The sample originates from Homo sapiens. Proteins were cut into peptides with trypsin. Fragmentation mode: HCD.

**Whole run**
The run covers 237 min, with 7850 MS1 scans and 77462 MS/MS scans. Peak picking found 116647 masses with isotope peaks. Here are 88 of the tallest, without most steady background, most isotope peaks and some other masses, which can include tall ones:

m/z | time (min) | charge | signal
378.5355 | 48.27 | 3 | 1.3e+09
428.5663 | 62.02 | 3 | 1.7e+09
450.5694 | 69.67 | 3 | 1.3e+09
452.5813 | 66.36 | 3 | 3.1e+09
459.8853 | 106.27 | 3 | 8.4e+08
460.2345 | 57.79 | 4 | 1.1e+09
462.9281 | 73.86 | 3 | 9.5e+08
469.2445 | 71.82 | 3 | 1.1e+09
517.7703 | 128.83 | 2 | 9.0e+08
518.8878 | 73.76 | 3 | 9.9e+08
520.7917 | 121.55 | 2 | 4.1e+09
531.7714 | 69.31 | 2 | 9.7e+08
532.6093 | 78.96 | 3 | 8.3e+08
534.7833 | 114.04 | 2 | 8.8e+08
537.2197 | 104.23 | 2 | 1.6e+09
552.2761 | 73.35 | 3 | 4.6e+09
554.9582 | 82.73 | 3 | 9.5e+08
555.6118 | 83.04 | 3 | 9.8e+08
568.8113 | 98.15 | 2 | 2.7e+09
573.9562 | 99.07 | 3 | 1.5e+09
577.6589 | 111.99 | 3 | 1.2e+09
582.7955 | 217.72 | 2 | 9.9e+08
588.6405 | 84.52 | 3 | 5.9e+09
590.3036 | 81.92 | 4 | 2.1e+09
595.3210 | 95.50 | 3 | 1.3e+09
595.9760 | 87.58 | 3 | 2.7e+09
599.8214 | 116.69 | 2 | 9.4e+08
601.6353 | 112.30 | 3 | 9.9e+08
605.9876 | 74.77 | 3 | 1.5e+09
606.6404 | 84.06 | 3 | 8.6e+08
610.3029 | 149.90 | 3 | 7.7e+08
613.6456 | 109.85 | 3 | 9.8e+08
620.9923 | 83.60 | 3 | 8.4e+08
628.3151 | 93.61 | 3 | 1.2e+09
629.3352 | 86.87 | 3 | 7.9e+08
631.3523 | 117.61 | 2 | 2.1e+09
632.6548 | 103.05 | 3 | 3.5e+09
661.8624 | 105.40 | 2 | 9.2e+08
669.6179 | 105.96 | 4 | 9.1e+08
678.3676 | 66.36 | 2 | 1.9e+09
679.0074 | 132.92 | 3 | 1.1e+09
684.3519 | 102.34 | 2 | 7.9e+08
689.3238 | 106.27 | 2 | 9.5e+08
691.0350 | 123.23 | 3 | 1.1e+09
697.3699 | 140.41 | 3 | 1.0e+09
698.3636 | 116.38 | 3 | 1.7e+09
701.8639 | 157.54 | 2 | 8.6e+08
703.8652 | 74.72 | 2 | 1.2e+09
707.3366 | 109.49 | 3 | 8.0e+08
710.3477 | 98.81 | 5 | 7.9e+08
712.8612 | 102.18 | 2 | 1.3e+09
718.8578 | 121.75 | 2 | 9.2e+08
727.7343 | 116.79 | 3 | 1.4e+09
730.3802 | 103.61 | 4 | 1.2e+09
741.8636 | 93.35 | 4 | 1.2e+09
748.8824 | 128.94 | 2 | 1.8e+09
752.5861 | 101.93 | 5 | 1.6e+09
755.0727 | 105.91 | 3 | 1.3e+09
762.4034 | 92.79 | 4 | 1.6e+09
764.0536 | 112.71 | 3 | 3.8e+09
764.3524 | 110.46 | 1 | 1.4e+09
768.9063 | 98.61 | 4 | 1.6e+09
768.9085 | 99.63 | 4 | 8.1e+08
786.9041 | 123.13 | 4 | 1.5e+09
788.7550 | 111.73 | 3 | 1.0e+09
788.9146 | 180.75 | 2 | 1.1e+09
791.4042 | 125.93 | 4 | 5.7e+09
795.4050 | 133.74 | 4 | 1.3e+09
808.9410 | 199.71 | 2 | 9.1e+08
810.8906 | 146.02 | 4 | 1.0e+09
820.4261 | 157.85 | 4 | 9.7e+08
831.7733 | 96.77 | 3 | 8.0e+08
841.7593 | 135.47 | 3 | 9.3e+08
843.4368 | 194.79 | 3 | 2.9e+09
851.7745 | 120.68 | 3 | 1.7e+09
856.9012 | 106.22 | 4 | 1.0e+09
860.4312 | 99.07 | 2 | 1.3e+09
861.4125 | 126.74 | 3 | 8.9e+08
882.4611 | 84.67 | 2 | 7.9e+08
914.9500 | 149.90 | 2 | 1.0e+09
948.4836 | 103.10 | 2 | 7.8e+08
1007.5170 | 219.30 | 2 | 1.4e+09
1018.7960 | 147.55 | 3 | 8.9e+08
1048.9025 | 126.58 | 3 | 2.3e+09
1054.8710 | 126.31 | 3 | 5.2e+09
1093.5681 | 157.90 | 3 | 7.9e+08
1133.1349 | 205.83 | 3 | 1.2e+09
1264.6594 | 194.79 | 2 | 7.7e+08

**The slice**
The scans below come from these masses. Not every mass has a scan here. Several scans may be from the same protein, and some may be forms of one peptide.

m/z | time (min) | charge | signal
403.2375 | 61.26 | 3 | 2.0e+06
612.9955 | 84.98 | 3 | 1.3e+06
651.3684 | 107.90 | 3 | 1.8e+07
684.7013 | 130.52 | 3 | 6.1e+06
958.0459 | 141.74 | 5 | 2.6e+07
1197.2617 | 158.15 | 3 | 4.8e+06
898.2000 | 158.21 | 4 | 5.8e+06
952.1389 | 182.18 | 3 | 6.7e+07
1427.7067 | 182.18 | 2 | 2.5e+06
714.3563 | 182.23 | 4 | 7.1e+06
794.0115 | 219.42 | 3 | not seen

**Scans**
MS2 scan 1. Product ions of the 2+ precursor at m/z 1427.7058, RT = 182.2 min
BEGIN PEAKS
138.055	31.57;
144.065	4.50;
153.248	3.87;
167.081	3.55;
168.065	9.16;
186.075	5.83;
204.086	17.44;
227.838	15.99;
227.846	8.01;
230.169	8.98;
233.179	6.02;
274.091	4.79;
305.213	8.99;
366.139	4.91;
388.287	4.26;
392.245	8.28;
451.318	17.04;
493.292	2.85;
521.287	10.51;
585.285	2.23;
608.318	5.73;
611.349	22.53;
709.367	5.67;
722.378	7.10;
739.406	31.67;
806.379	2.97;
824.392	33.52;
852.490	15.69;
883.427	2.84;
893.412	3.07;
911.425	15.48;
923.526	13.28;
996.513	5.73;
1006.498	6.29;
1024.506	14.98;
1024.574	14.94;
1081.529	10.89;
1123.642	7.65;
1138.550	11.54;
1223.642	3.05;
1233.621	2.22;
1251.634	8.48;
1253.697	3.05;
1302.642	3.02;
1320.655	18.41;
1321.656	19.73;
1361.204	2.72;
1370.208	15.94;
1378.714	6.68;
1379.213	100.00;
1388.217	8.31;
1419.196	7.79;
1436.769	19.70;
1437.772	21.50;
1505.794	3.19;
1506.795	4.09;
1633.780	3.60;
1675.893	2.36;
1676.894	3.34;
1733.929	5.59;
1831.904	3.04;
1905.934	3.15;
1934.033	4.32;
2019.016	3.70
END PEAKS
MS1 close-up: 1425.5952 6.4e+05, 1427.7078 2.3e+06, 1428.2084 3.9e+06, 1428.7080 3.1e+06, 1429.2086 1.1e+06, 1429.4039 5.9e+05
Peak annotations: {"451.32": "y1 +K(+304.21)", "611.35": "y2 +C(+57.02)", "739.41": "y3 +Q", "852.49": "y4 +I", "923.53": "y5 +A", "1024.57": "y6 +T", "1123.64": "y7 +V", "1436.77": "y10 +PSE", "392.25": "b1 +(+304.21)-S", "521.29": "b2 +E", "608.32": "b3 +S", "709.37": "b4 +T", "824.39": "b5 +D", "911.43": "b6 +S", "1024.51": "b7 +L", "1081.53": "b8 +G", "1138.55": "b9 +G", "1251.63": "b10 +L", "722.38": "y3-NH3", "1505.79": "y11-H3PO4", "1675.89": "y13-H3PO4", "806.38": "b5-H2O", "893.41": "b6-H2O", "1006.50": "b7-H2O", "1233.62": "b10-H2O", "1320.66": "b11-H3PO4", "1633.78": "b14-H3PO4", "493.29": "a2", "883.43": "a6", "996.51": "a7", "1223.64": "a10", "1378.71": "precursor-H3PO4(2+)", "1419.20": "precursor-NH3(2+)", "585.29": "int PSEVTA", "305.21": "tag ion", "1321.66": "b11-H3PO4 M+1", "1437.77": "y10 M+1", "1506.80": "y11-H3PO4 M+1", "1676.89": "y13-H3PO4 M+1"}
Proposed peptide: (+304.21)-SESTDSLGGLS(+79.97)PSEVTAIQC(+57.02)K(+304.21) [firm, 99%]
Protein: Germinal-center associated nuclear protein (MCM3AP, O60318)

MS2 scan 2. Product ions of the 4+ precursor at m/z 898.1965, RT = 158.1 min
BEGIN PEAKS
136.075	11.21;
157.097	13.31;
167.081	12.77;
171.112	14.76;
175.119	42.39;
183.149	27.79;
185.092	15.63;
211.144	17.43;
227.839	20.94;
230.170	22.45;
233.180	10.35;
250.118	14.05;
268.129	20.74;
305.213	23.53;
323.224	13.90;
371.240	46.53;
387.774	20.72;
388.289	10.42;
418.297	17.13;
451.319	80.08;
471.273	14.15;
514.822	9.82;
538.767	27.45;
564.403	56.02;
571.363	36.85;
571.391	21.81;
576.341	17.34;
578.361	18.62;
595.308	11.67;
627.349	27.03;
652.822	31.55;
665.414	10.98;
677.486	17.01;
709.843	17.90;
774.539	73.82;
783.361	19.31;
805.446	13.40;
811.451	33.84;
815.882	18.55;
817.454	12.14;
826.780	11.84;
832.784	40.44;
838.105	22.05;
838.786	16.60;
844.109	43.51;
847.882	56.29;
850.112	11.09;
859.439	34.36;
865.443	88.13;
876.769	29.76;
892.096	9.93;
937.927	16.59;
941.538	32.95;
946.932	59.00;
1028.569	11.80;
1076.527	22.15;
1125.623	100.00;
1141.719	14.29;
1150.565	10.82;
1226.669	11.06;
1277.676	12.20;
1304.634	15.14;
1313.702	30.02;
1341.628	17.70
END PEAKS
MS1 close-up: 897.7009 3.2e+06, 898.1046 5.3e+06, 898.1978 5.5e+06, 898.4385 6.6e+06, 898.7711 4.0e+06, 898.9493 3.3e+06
Peak annotations: {"175.12": "y1 +R", "571.39": "y5", "941.54": "y9", "471.27": "y9(2+)", "1028.57": "y10 +S", "1125.62": "y11 +P", "1226.67": "y12 +T", "1313.70": "y13 +S", "576.34": "b2 +(+304.21)-RD", "1076.53": "b7", "538.77": "b7(2+)", "595.31": "b8(2+) +I", "1304.63": "b9 +N(+0.98)", "652.82": "b9(2+)", "709.84": "b11(2+) +GG", "783.36": "b12(2+) +M(+15.99)", "847.88": "b13(2+) +E", "946.93": "b15(2+) +PT", "937.93": "b15-H2O(2+)", "305.21": "tag ion"}
Proposed peptide: (+304.21)-RDPSSNDIN(+0.98)GGM(+15.99)EPTPSTVSTPSPSADLLGLR [good, 90%]
Protein: AP-2 complex subunit alpha-1 (AP2A1, O95782)

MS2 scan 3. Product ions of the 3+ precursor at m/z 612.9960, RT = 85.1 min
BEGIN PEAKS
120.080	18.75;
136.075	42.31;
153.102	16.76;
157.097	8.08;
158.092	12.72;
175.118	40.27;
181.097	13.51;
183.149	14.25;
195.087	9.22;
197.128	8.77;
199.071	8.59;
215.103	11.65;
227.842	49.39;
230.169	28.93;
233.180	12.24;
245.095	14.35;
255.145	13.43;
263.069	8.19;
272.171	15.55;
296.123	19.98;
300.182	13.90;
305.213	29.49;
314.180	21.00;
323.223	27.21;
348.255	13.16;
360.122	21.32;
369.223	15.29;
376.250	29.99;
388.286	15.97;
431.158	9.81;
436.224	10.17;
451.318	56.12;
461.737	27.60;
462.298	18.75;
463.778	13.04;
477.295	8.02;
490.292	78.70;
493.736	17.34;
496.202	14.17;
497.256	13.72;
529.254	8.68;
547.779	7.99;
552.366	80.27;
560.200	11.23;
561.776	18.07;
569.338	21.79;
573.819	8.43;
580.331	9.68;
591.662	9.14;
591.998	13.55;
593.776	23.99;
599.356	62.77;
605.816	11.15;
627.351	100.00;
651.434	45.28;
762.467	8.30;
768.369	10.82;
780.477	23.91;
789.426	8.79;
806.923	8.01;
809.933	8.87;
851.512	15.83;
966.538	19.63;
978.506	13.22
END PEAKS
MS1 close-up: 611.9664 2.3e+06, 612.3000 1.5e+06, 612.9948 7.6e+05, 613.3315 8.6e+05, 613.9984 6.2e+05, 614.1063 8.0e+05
Peak annotations: {"451.32": "y1 +K(+304.21)", "552.37": "y2 +T", "651.43": "y3 +V", "780.48": "y4 +E", "851.51": "y5 +A", "966.54": "y6 +D", "605.82": "y8(2+) +PM(+15.99)", "376.25": "b1 +(+304.21)-A", "490.29": "b2 +N", "627.35": "b3 +H", "314.18": "b3(2+)", "436.22": "b5(2+) +PM(+15.99)", "493.74": "b6(2+) +D", "529.25": "b7(2+) +A", "593.78": "b8(2+) +E", "762.47": "y4-H2O", "573.82": "y8-CH4SO(2+)", "348.26": "a1", "462.30": "a2", "599.36": "a3", "591.66": "precursor-CH4SO(3+)", "245.10": "int PM(+15.99)", "263.07": "int M(+15.99)D", "360.12": "int PM(+15.99)D", "431.16": "int PM(+15.99)DA", "560.20": "int PM(+15.99)DAE", "305.21": "tag ion", "592.00": "precursor-CH4SO(3+) M+1"}
Proposed peptide: (+304.21)-ANHPM(+15.99)DAEVTK(+304.21) [firm, 99%]
Protein: AP-2 complex subunit alpha-1 (AP2A1, O95782)

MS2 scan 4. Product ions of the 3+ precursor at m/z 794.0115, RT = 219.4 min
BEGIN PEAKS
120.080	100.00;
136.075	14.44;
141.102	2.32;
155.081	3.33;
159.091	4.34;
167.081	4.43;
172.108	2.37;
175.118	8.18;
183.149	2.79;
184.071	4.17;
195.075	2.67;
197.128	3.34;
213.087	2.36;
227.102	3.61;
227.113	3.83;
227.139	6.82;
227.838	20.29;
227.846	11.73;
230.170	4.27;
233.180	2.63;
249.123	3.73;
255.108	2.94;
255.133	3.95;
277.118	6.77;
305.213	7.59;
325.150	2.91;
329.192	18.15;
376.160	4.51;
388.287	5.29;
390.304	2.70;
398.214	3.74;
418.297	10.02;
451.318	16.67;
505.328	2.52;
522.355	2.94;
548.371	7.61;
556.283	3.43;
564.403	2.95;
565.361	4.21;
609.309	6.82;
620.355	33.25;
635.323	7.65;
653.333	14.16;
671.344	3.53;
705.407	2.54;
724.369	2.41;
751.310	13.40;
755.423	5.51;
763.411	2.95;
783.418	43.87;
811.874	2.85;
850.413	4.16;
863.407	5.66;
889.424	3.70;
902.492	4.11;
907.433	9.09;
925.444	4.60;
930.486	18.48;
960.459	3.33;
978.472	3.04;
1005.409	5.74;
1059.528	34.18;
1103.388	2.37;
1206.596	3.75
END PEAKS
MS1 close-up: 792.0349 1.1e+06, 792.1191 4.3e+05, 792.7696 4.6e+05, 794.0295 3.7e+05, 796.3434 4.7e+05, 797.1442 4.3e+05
Peak annotations: {"175.12": "y1 +R", "329.19": "y3 +PG", "751.31": "y7", "376.16": "y7(2+)", "1103.39": "y11", "418.30": "b1 +(+304.21)-I", "505.33": "b2 +S", "620.36": "b3 +D", "783.42": "b4 +Y", "930.49": "b5 +F", "1059.53": "b6 +E", "1206.60": "b7 +F", "398.21": "y4-H3PO4", "556.28": "y6-H3PO4", "653.33": "y7-H3PO4", "724.37": "y8-H3PO4", "1005.41": "y11-H3PO4", "390.30": "a1", "755.42": "a4", "902.49": "a5", "155.08": "int PG", "249.12": "int FE-CO", "277.12": "int FE", "120.08": "immonium F", "136.08": "immonium Y", "305.21": "tag ion"}
Proposed peptide: (+304.21)-ISDYFEFAGGS(+79.97)APGTS(+79.97)PGR [good, 95%]
Protein: Serine/threonine-protein kinase tousled-like 2 (TLK2, Q86UE8)

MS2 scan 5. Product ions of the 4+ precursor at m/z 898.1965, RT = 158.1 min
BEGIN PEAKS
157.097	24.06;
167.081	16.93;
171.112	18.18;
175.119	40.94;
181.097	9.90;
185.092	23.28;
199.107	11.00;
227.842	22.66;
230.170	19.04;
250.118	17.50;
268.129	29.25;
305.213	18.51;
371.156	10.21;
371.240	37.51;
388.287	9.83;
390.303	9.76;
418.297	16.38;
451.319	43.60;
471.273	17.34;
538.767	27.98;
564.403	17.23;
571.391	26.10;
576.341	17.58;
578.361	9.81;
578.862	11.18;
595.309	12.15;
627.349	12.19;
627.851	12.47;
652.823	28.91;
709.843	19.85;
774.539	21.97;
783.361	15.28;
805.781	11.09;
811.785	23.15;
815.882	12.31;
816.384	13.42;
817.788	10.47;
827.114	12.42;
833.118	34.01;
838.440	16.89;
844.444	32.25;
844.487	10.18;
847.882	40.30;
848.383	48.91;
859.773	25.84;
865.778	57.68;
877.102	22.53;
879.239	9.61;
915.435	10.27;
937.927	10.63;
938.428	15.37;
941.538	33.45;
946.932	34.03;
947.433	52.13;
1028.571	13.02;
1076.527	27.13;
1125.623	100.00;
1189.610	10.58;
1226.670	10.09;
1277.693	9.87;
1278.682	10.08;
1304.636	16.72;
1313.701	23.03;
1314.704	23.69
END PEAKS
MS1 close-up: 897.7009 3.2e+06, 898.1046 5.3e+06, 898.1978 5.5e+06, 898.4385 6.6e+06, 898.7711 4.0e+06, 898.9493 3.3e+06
The same precursor as scan 2 and at about the same time. Recurring here: scan 2's y1, y5, y9, y9(2+), y10, y11, y12 and y13.
Peak annotations: {"175.12": "y1 +R", "571.39": "y5", "844.49": "y8 +SAD", "941.54": "y9 +P", "471.27": "y9(2+)", "1028.57": "y10 +S", "1125.62": "y11 +P", "1226.67": "y12 +T", "1313.70": "y13 +S", "576.34": "b2 +(+304.21)-RD", "1076.53": "b7", "538.77": "b7(2+)", "1189.61": "b8 +I", "595.31": "b8(2+)", "1304.64": "b9 +N(+0.98)", "652.82": "b9(2+)", "709.84": "b11(2+) +GG", "783.36": "b12(2+) +M(+15.99)", "847.88": "b13(2+) +E", "946.93": "b15(2+) +PT", "937.93": "b15-H2O(2+)", "371.16": "int PSAD", "305.21": "tag ion", "848.38": "b13(2+) M+1", "938.43": "b15-H2O(2+) M+1", "947.43": "b15(2+) M+1", "1314.70": "y13 M+1"}
Proposed peptide: (+304.21)-RDPSSNDIN(+0.98)GGM(+15.99)EPTPSTVSTPSPSADLLGLR [firm, 99%]
Protein: AP-2 complex subunit alpha-1 (AP2A1, O95782)

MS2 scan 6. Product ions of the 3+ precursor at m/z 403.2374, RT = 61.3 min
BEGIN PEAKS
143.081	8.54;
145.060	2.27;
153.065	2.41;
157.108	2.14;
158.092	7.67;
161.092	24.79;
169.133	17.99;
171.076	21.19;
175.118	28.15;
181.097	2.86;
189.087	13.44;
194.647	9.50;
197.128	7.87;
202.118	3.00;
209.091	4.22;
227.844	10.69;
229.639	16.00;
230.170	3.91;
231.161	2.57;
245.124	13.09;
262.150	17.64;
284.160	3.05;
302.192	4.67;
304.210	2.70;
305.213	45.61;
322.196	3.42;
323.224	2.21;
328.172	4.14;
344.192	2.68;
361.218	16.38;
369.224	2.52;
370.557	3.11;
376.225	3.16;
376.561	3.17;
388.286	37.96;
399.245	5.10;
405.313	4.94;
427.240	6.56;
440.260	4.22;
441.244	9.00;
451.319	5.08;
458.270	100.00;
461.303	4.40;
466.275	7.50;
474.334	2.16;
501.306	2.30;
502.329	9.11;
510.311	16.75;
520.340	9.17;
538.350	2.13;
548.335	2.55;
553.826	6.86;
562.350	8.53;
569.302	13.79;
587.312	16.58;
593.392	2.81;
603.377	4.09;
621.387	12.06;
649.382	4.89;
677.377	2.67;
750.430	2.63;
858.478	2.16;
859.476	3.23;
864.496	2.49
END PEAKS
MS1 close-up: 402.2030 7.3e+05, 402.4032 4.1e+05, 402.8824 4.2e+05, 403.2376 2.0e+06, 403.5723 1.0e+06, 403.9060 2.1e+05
Peak annotations: {"175.12": "y1 +R", "262.15": "y2 +S", "361.22": "y3 +V", "458.27": "y4 +P", "229.64": "y4(2+)", "587.31": "y5 +E", "510.31": "y6(2+) +K(+304.21)", "553.83": "y7(2+) +S", "189.09": "b2 +TS", "621.39": "b3 +K(+304.21)", "750.43": "b4 +E", "157.11": "y1-H2O", "158.09": "y1-NH3", "245.12": "y2-NH3", "344.19": "y3-NH3", "440.26": "y4-H2O", "441.24": "y4-NH3", "569.30": "y5-H2O", "501.31": "y6-H2O(2+)", "171.08": "b2-H2O", "603.38": "b3-H2O", "302.19": "b3-H2O(2+)", "161.09": "a2", "593.39": "a3", "169.13": "int PV-CO", "197.13": "int PV", "284.16": "int PVS", "502.33": "int SK(+304.21)-H2O", "520.34": "int SK(+304.21)", "562.35": "int K(+304.21)E", "649.38": "int SK(+304.21)E", "305.21": "tag ion"}
Proposed peptide: TSK(+304.21)EPVSR [firm, 99%]
Protein: AP-2 complex subunit alpha-1 (AP2A1, O95782)

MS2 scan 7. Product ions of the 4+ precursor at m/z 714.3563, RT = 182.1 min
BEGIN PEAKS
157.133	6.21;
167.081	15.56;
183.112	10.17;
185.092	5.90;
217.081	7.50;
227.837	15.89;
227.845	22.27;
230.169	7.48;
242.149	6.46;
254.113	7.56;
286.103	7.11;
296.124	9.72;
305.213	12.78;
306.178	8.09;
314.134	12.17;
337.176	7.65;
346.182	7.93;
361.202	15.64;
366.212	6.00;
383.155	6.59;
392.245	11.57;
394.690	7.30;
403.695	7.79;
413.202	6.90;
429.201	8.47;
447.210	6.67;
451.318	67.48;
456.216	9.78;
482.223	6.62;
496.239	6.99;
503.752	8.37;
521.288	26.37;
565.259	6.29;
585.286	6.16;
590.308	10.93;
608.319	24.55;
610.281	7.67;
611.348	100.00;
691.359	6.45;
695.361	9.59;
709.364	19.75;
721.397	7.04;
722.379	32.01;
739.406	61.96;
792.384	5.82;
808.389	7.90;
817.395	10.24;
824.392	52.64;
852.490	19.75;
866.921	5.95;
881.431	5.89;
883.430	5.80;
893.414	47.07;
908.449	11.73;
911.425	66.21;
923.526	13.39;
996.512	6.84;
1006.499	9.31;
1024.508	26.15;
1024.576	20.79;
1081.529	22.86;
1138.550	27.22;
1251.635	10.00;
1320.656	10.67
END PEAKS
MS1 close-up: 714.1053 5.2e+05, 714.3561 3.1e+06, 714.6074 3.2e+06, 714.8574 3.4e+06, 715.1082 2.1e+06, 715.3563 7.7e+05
The same neutral mass as scan 1, in a different charge state and at about the same time. Shared peaks include scan 1's b9, b10, y1, y2, y3, y4, y5 and y6.
Peak annotations: {"451.32": "y1 +K(+304.21)", "611.35": "y2 +C(+57.02)", "306.18": "y2(2+)", "739.41": "y3 +Q", "852.49": "y4 +I", "923.53": "y5 +A", "1024.58": "y6 +T", "392.25": "b1 +(+304.21)-S", "521.29": "b2 +E", "608.32": "b3 +S", "709.36": "b4 +T", "824.39": "b5 +D", "911.43": "b6 +S", "1024.51": "b7 +L", "1081.53": "b8 +G", "1138.55": "b9 +G", "1251.64": "b10 +L", "721.40": "y3-H2O", "722.38": "y3-NH3", "590.31": "b3-H2O", "691.36": "b4-H2O", "893.41": "b6-H2O", "1006.50": "b7-H2O", "1320.66": "b11-H3PO4", "883.43": "a6", "996.51": "a7", "167.08": "int PS-H2O", "185.09": "int PS", "217.08": "int ES", "242.15": "int IQ", "296.12": "int PSE-H2O", "314.13": "int PSE", "413.20": "int PSEV", "585.29": "int PSEVTA", "305.21": "tag ion"}
Proposed peptide: (+304.21)-SESTDSLGGLS(+79.97)PSEVTAIQC(+57.02)K(+304.21) [fair, 80%]; or (+304.21)-SESTDSLGGLSPS(+79.97)EVTAIQC(+57.02)K(+304.21) [speculative, 15%]
Protein: Germinal-center associated nuclear protein (MCM3AP, O60318)

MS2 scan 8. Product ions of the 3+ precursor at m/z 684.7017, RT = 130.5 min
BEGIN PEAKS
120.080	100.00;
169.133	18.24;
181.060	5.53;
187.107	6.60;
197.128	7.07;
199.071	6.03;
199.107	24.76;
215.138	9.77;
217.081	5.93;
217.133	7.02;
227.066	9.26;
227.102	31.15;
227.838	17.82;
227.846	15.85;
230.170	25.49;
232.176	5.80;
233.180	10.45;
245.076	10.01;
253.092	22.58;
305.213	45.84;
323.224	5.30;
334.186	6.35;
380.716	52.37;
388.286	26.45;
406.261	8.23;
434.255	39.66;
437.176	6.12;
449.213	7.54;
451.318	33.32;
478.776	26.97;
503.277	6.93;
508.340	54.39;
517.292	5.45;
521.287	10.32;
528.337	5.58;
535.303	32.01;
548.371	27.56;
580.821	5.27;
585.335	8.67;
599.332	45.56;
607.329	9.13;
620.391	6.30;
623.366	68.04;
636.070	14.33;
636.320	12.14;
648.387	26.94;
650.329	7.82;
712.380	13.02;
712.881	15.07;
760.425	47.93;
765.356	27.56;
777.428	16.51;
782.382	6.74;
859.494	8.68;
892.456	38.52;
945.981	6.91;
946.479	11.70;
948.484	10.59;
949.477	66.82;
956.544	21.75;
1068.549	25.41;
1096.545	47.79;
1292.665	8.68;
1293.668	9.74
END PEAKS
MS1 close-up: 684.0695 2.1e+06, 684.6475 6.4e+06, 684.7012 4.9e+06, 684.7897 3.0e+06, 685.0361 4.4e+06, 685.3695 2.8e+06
Peak annotations: {"451.32": "y1 +K(+304.21)", "508.34": "y2 +G", "623.37": "y3 +D", "760.43": "y4 +H", "380.72": "y4(2+)", "859.49": "y5 +V", "956.54": "y6 +P", "478.78": "y6(2+)", "580.82": "y8(2+) +GF", "434.26": "b1 +(+304.21)-E", "535.30": "b2 +T", "648.39": "b3 +L", "777.43": "b4 +E", "892.46": "b5 +D", "949.48": "b6 +G", "1096.55": "b7 +F", "1292.67": "b9 +PV", "517.29": "b2-H2O", "406.26": "a1", "620.39": "a3", "1068.55": "a7", "169.13": "int PV-CO", "197.13": "int PV", "215.14": "int TL", "217.08": "int ED-CO", "227.07": "int ED-H2O", "245.08": "int ED", "253.09": "int HD", "334.19": "int PVH", "449.21": "int PVHD", "120.08": "immonium F", "305.21": "tag ion", "1293.67": "b9 M+1"}
Proposed peptide: (+304.21)-ETLEDGFPVHDGK(+304.21) [firm, 99%]
Protein: Heme oxygenase 2 (HMOX2, P30519)

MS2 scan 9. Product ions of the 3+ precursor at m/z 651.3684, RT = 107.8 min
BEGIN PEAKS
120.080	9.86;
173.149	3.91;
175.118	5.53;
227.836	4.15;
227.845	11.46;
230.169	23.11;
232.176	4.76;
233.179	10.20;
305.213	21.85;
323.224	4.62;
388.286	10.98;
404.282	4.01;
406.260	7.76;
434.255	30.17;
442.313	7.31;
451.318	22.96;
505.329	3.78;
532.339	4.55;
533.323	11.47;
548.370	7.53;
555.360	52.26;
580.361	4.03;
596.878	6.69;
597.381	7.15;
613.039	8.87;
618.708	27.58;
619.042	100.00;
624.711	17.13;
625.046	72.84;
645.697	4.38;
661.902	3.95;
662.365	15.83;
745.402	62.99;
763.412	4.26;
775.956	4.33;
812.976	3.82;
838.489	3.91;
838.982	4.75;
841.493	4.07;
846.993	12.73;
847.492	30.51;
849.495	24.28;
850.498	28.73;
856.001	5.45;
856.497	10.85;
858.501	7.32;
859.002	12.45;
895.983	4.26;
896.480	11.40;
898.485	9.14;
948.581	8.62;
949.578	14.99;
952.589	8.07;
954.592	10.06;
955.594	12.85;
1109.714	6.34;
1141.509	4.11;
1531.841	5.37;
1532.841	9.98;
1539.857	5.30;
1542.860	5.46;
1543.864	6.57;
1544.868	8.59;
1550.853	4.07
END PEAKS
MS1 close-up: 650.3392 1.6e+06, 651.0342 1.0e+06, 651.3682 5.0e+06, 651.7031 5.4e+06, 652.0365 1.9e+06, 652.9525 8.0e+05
Peak annotations: {"451.32": "y1 +K(+304.21)", "442.31": "y2(2+) +K(+304.21)", "1109.71": "y4 +PE", "555.36": "y4(2+)", "434.26": "b1 +(+304.21)-E", "533.32": "b2 +V", "662.37": "b3 +E", "596.88": "y5-H3PO4(2+)", "745.40": "b4-H3PO4", "406.26": "a1", "505.33": "a2", "618.71": "precursor-H3PO4(3+)", "645.70": "precursor-NH3(3+)", "305.21": "tag ion", "597.38": "y5-H3PO4(2+) M+1"}
Proposed peptide: (+304.21)-EVET(+79.97)PEK(+304.21)K(+304.21) [firm, 99%]
Protein: Serine/threonine-protein kinase tousled-like 2 (TLK2, Q86UE8)

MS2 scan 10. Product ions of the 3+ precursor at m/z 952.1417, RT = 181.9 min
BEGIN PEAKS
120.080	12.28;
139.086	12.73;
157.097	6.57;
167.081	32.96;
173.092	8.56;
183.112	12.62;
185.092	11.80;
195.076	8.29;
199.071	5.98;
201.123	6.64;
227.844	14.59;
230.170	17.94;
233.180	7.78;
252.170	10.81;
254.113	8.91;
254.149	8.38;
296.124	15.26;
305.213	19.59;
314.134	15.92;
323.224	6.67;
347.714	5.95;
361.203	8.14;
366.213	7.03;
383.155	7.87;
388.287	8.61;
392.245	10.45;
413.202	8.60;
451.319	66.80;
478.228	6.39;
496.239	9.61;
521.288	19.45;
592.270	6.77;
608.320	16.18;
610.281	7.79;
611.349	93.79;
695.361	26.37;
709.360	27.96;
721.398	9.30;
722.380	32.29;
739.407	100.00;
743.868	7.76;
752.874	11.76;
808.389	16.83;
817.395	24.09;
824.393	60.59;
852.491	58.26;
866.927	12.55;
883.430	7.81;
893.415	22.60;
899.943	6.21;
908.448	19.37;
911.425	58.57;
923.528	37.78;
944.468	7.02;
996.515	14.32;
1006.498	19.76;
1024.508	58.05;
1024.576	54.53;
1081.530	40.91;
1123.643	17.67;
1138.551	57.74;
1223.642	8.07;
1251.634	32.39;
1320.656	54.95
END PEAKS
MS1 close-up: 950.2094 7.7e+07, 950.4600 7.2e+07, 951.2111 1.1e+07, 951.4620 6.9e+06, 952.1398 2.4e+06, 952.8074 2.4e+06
The same neutral mass as scan 1, at another charge and at about the same time. Shared peaks include that scan's b10, y1, y2, y3, y4, y5, y6 and y7.
Peak annotations: {"451.32": "y1 +K(+304.21)", "611.35": "y2 +C(+57.02)", "739.41": "y3 +Q", "852.49": "y4 +I", "923.53": "y5 +A", "1024.58": "y6 +T", "1123.64": "y7 +V", "392.25": "b1 +(+304.21)-S", "521.29": "b2 +E", "608.32": "b3 +S", "709.36": "b4 +T", "824.39": "b5 +D", "911.43": "b6 +S", "1024.51": "b7 +L", "1081.53": "b8 +G", "1138.55": "b9 +G", "1251.63": "b10 +L", "721.40": "y3-H2O", "722.38": "y3-NH3", "893.42": "b6-H2O", "1006.50": "b7-H2O", "1320.66": "b11-H3PO4", "883.43": "a6", "996.52": "a7", "1223.64": "a10", "157.10": "int PS-CO", "167.08": "int PS-H2O", "173.09": "int TA", "183.11": "int SL-H2O", "185.09": "int PS", "201.12": "int SL", "296.12": "int PSE-H2O", "314.13": "int PSE", "413.20": "int PSEV", "305.21": "tag ion"}
Proposed peptide: (+304.21)-SESTDSLGGLS(+79.97)PSEVTAIQC(+57.02)K(+304.21) [good, 85%]; or (+304.21)-SESTDSLGGLSPS(+79.97)EVTAIQC(+57.02)K(+304.21) [speculative, 10%]
Protein: Germinal-center associated nuclear protein (MCM3AP, O60318)

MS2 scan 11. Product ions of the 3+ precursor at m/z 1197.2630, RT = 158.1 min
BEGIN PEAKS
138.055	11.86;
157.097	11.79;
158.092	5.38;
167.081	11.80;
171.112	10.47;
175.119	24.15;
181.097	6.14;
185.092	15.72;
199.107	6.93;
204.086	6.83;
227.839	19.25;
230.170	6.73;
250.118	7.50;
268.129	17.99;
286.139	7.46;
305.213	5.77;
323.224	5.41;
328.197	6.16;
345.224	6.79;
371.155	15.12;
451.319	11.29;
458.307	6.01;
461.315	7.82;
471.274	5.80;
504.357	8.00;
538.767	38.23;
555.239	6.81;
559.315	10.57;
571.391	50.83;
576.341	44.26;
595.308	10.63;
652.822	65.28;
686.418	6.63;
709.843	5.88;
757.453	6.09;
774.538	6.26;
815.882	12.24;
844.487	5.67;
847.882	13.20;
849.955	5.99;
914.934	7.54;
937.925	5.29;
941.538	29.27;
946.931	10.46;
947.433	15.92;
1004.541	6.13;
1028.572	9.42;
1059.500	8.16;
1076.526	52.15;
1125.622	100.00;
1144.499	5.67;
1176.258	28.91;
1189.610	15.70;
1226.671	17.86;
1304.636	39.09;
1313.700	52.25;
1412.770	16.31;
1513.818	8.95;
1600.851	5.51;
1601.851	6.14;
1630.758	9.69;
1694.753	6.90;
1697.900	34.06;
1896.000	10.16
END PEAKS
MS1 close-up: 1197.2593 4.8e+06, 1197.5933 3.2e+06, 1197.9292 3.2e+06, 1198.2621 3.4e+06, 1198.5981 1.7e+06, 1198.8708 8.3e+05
The same neutral mass as scan 2, at another charge and at about the same time. The peaks in common include scan 2's y1, y5, y9, y9(2+), y10, y11, y12 and y13.
Peak annotations: {"175.12": "y1 +R", "345.22": "y3 +GL", "458.31": "y4 +L", "571.39": "y5 +L", "686.42": "y6 +D", "757.45": "y7 +A", "844.49": "y8 +S", "941.54": "y9 +P", "471.27": "y9(2+)", "1028.57": "y10 +S", "1125.62": "y11 +P", "1226.67": "y12 +T", "1313.70": "y13 +S", "1412.77": "y14 +V", "1513.82": "y15 +T", "1600.85": "y16 +S", "1697.90": "y17 +P", "1896.00": "y19 +PT", "461.32": "b1 +(+304.21)-R", "576.34": "b2 +D", "1076.53": "b7", "538.77": "b7(2+)", "1189.61": "b8 +I", "595.31": "b8(2+)", "1304.64": "b9 +N(+0.98)", "652.82": "b9(2+)", "709.84": "b11(2+) +GG", "1694.75": "b13 +M(+15.99)E", "847.88": "b13(2+)", "946.93": "b15(2+) +PT", "158.09": "y1-NH3", "328.20": "y3-NH3", "559.32": "b2-NH3", "1059.50": "b7-NH3", "1630.76": "b13-CH4SO", "937.93": "b15-H2O(2+)", "157.10": "int PS-CO", "167.08": "int PS-H2O", "171.11": "int LG", "181.10": "int PT-H2O", "185.09": "int PS", "199.11": "int PT", "286.14": "int IN(+0.98)G", "371.16": "int PSAD", "555.24": "int PSPSAD", "305.21": "tag ion", "947.43": "b15(2+) M+1", "1601.85": "y16 M+1"}
Proposed peptide: (+304.21)-RDPSSNDIN(+0.98)GGM(+15.99)EPTPSTVSTPSPSADLLGLR [firm, 99%]
Protein: AP-2 complex subunit alpha-1 (AP2A1, O95782)

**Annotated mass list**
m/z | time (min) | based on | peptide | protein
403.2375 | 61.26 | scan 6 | TSK(+304.21)EPVSR | AP2A1
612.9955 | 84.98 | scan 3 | (+304.21)-ANHPM(+15.99)DAEVTK(+304.21) | AP2A1
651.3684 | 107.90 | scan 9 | (+304.21)-EVET(+79.97)PEK(+304.21)K(+304.21) | TLK2
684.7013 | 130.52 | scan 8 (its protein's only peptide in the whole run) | (+304.21)-ETLEDGFPVHDGK(+304.21) | HMOX2 (rests on one peptide)
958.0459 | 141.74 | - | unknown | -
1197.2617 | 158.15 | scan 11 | (+304.21)-RDPSSNDIN(+0.98)GGM(+15.99)EPTPSTVSTPSPSADLLGLR | AP2A1
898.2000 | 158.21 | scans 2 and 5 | (+304.21)-RDPSSNDIN(+0.98)GGM(+15.99)EPTPSTVSTPSPSADLLGLR | AP2A1
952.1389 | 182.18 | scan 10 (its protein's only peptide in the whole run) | (+304.21)-SESTDSLGGLS(+79.97)PSEVTAIQC(+57.02)K(+304.21) (site uncertain) | MCM3AP (rests on one peptide)
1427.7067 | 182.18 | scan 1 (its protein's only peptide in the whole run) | (+304.21)-SESTDSLGGLS(+79.97)PSEVTAIQC(+57.02)K(+304.21) | MCM3AP (rests on one peptide)
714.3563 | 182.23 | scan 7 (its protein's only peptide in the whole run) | (+304.21)-SESTDSLGGLS(+79.97)PSEVTAIQC(+57.02)K(+304.21) (site uncertain) | MCM3AP (rests on one peptide)
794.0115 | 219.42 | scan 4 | (+304.21)-ISDYFEFAGGS(+79.97)APGTS(+79.97)PGR | TLK2

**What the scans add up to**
- Scans 2, 3, 5, 6 and 11: 3 peptides of AP-2 complex subunit alpha-1 (AP2A1, O95782). These scans cover residues 633-664, 895-905 and 960-967 of its 977 residues.
- Scans 4 and 9: 2 peptides of Serine/threonine-protein kinase tousled-like 2 (TLK2, Q86UE8). These scans cover residues 49-56 and 84-102 of its 772 residues.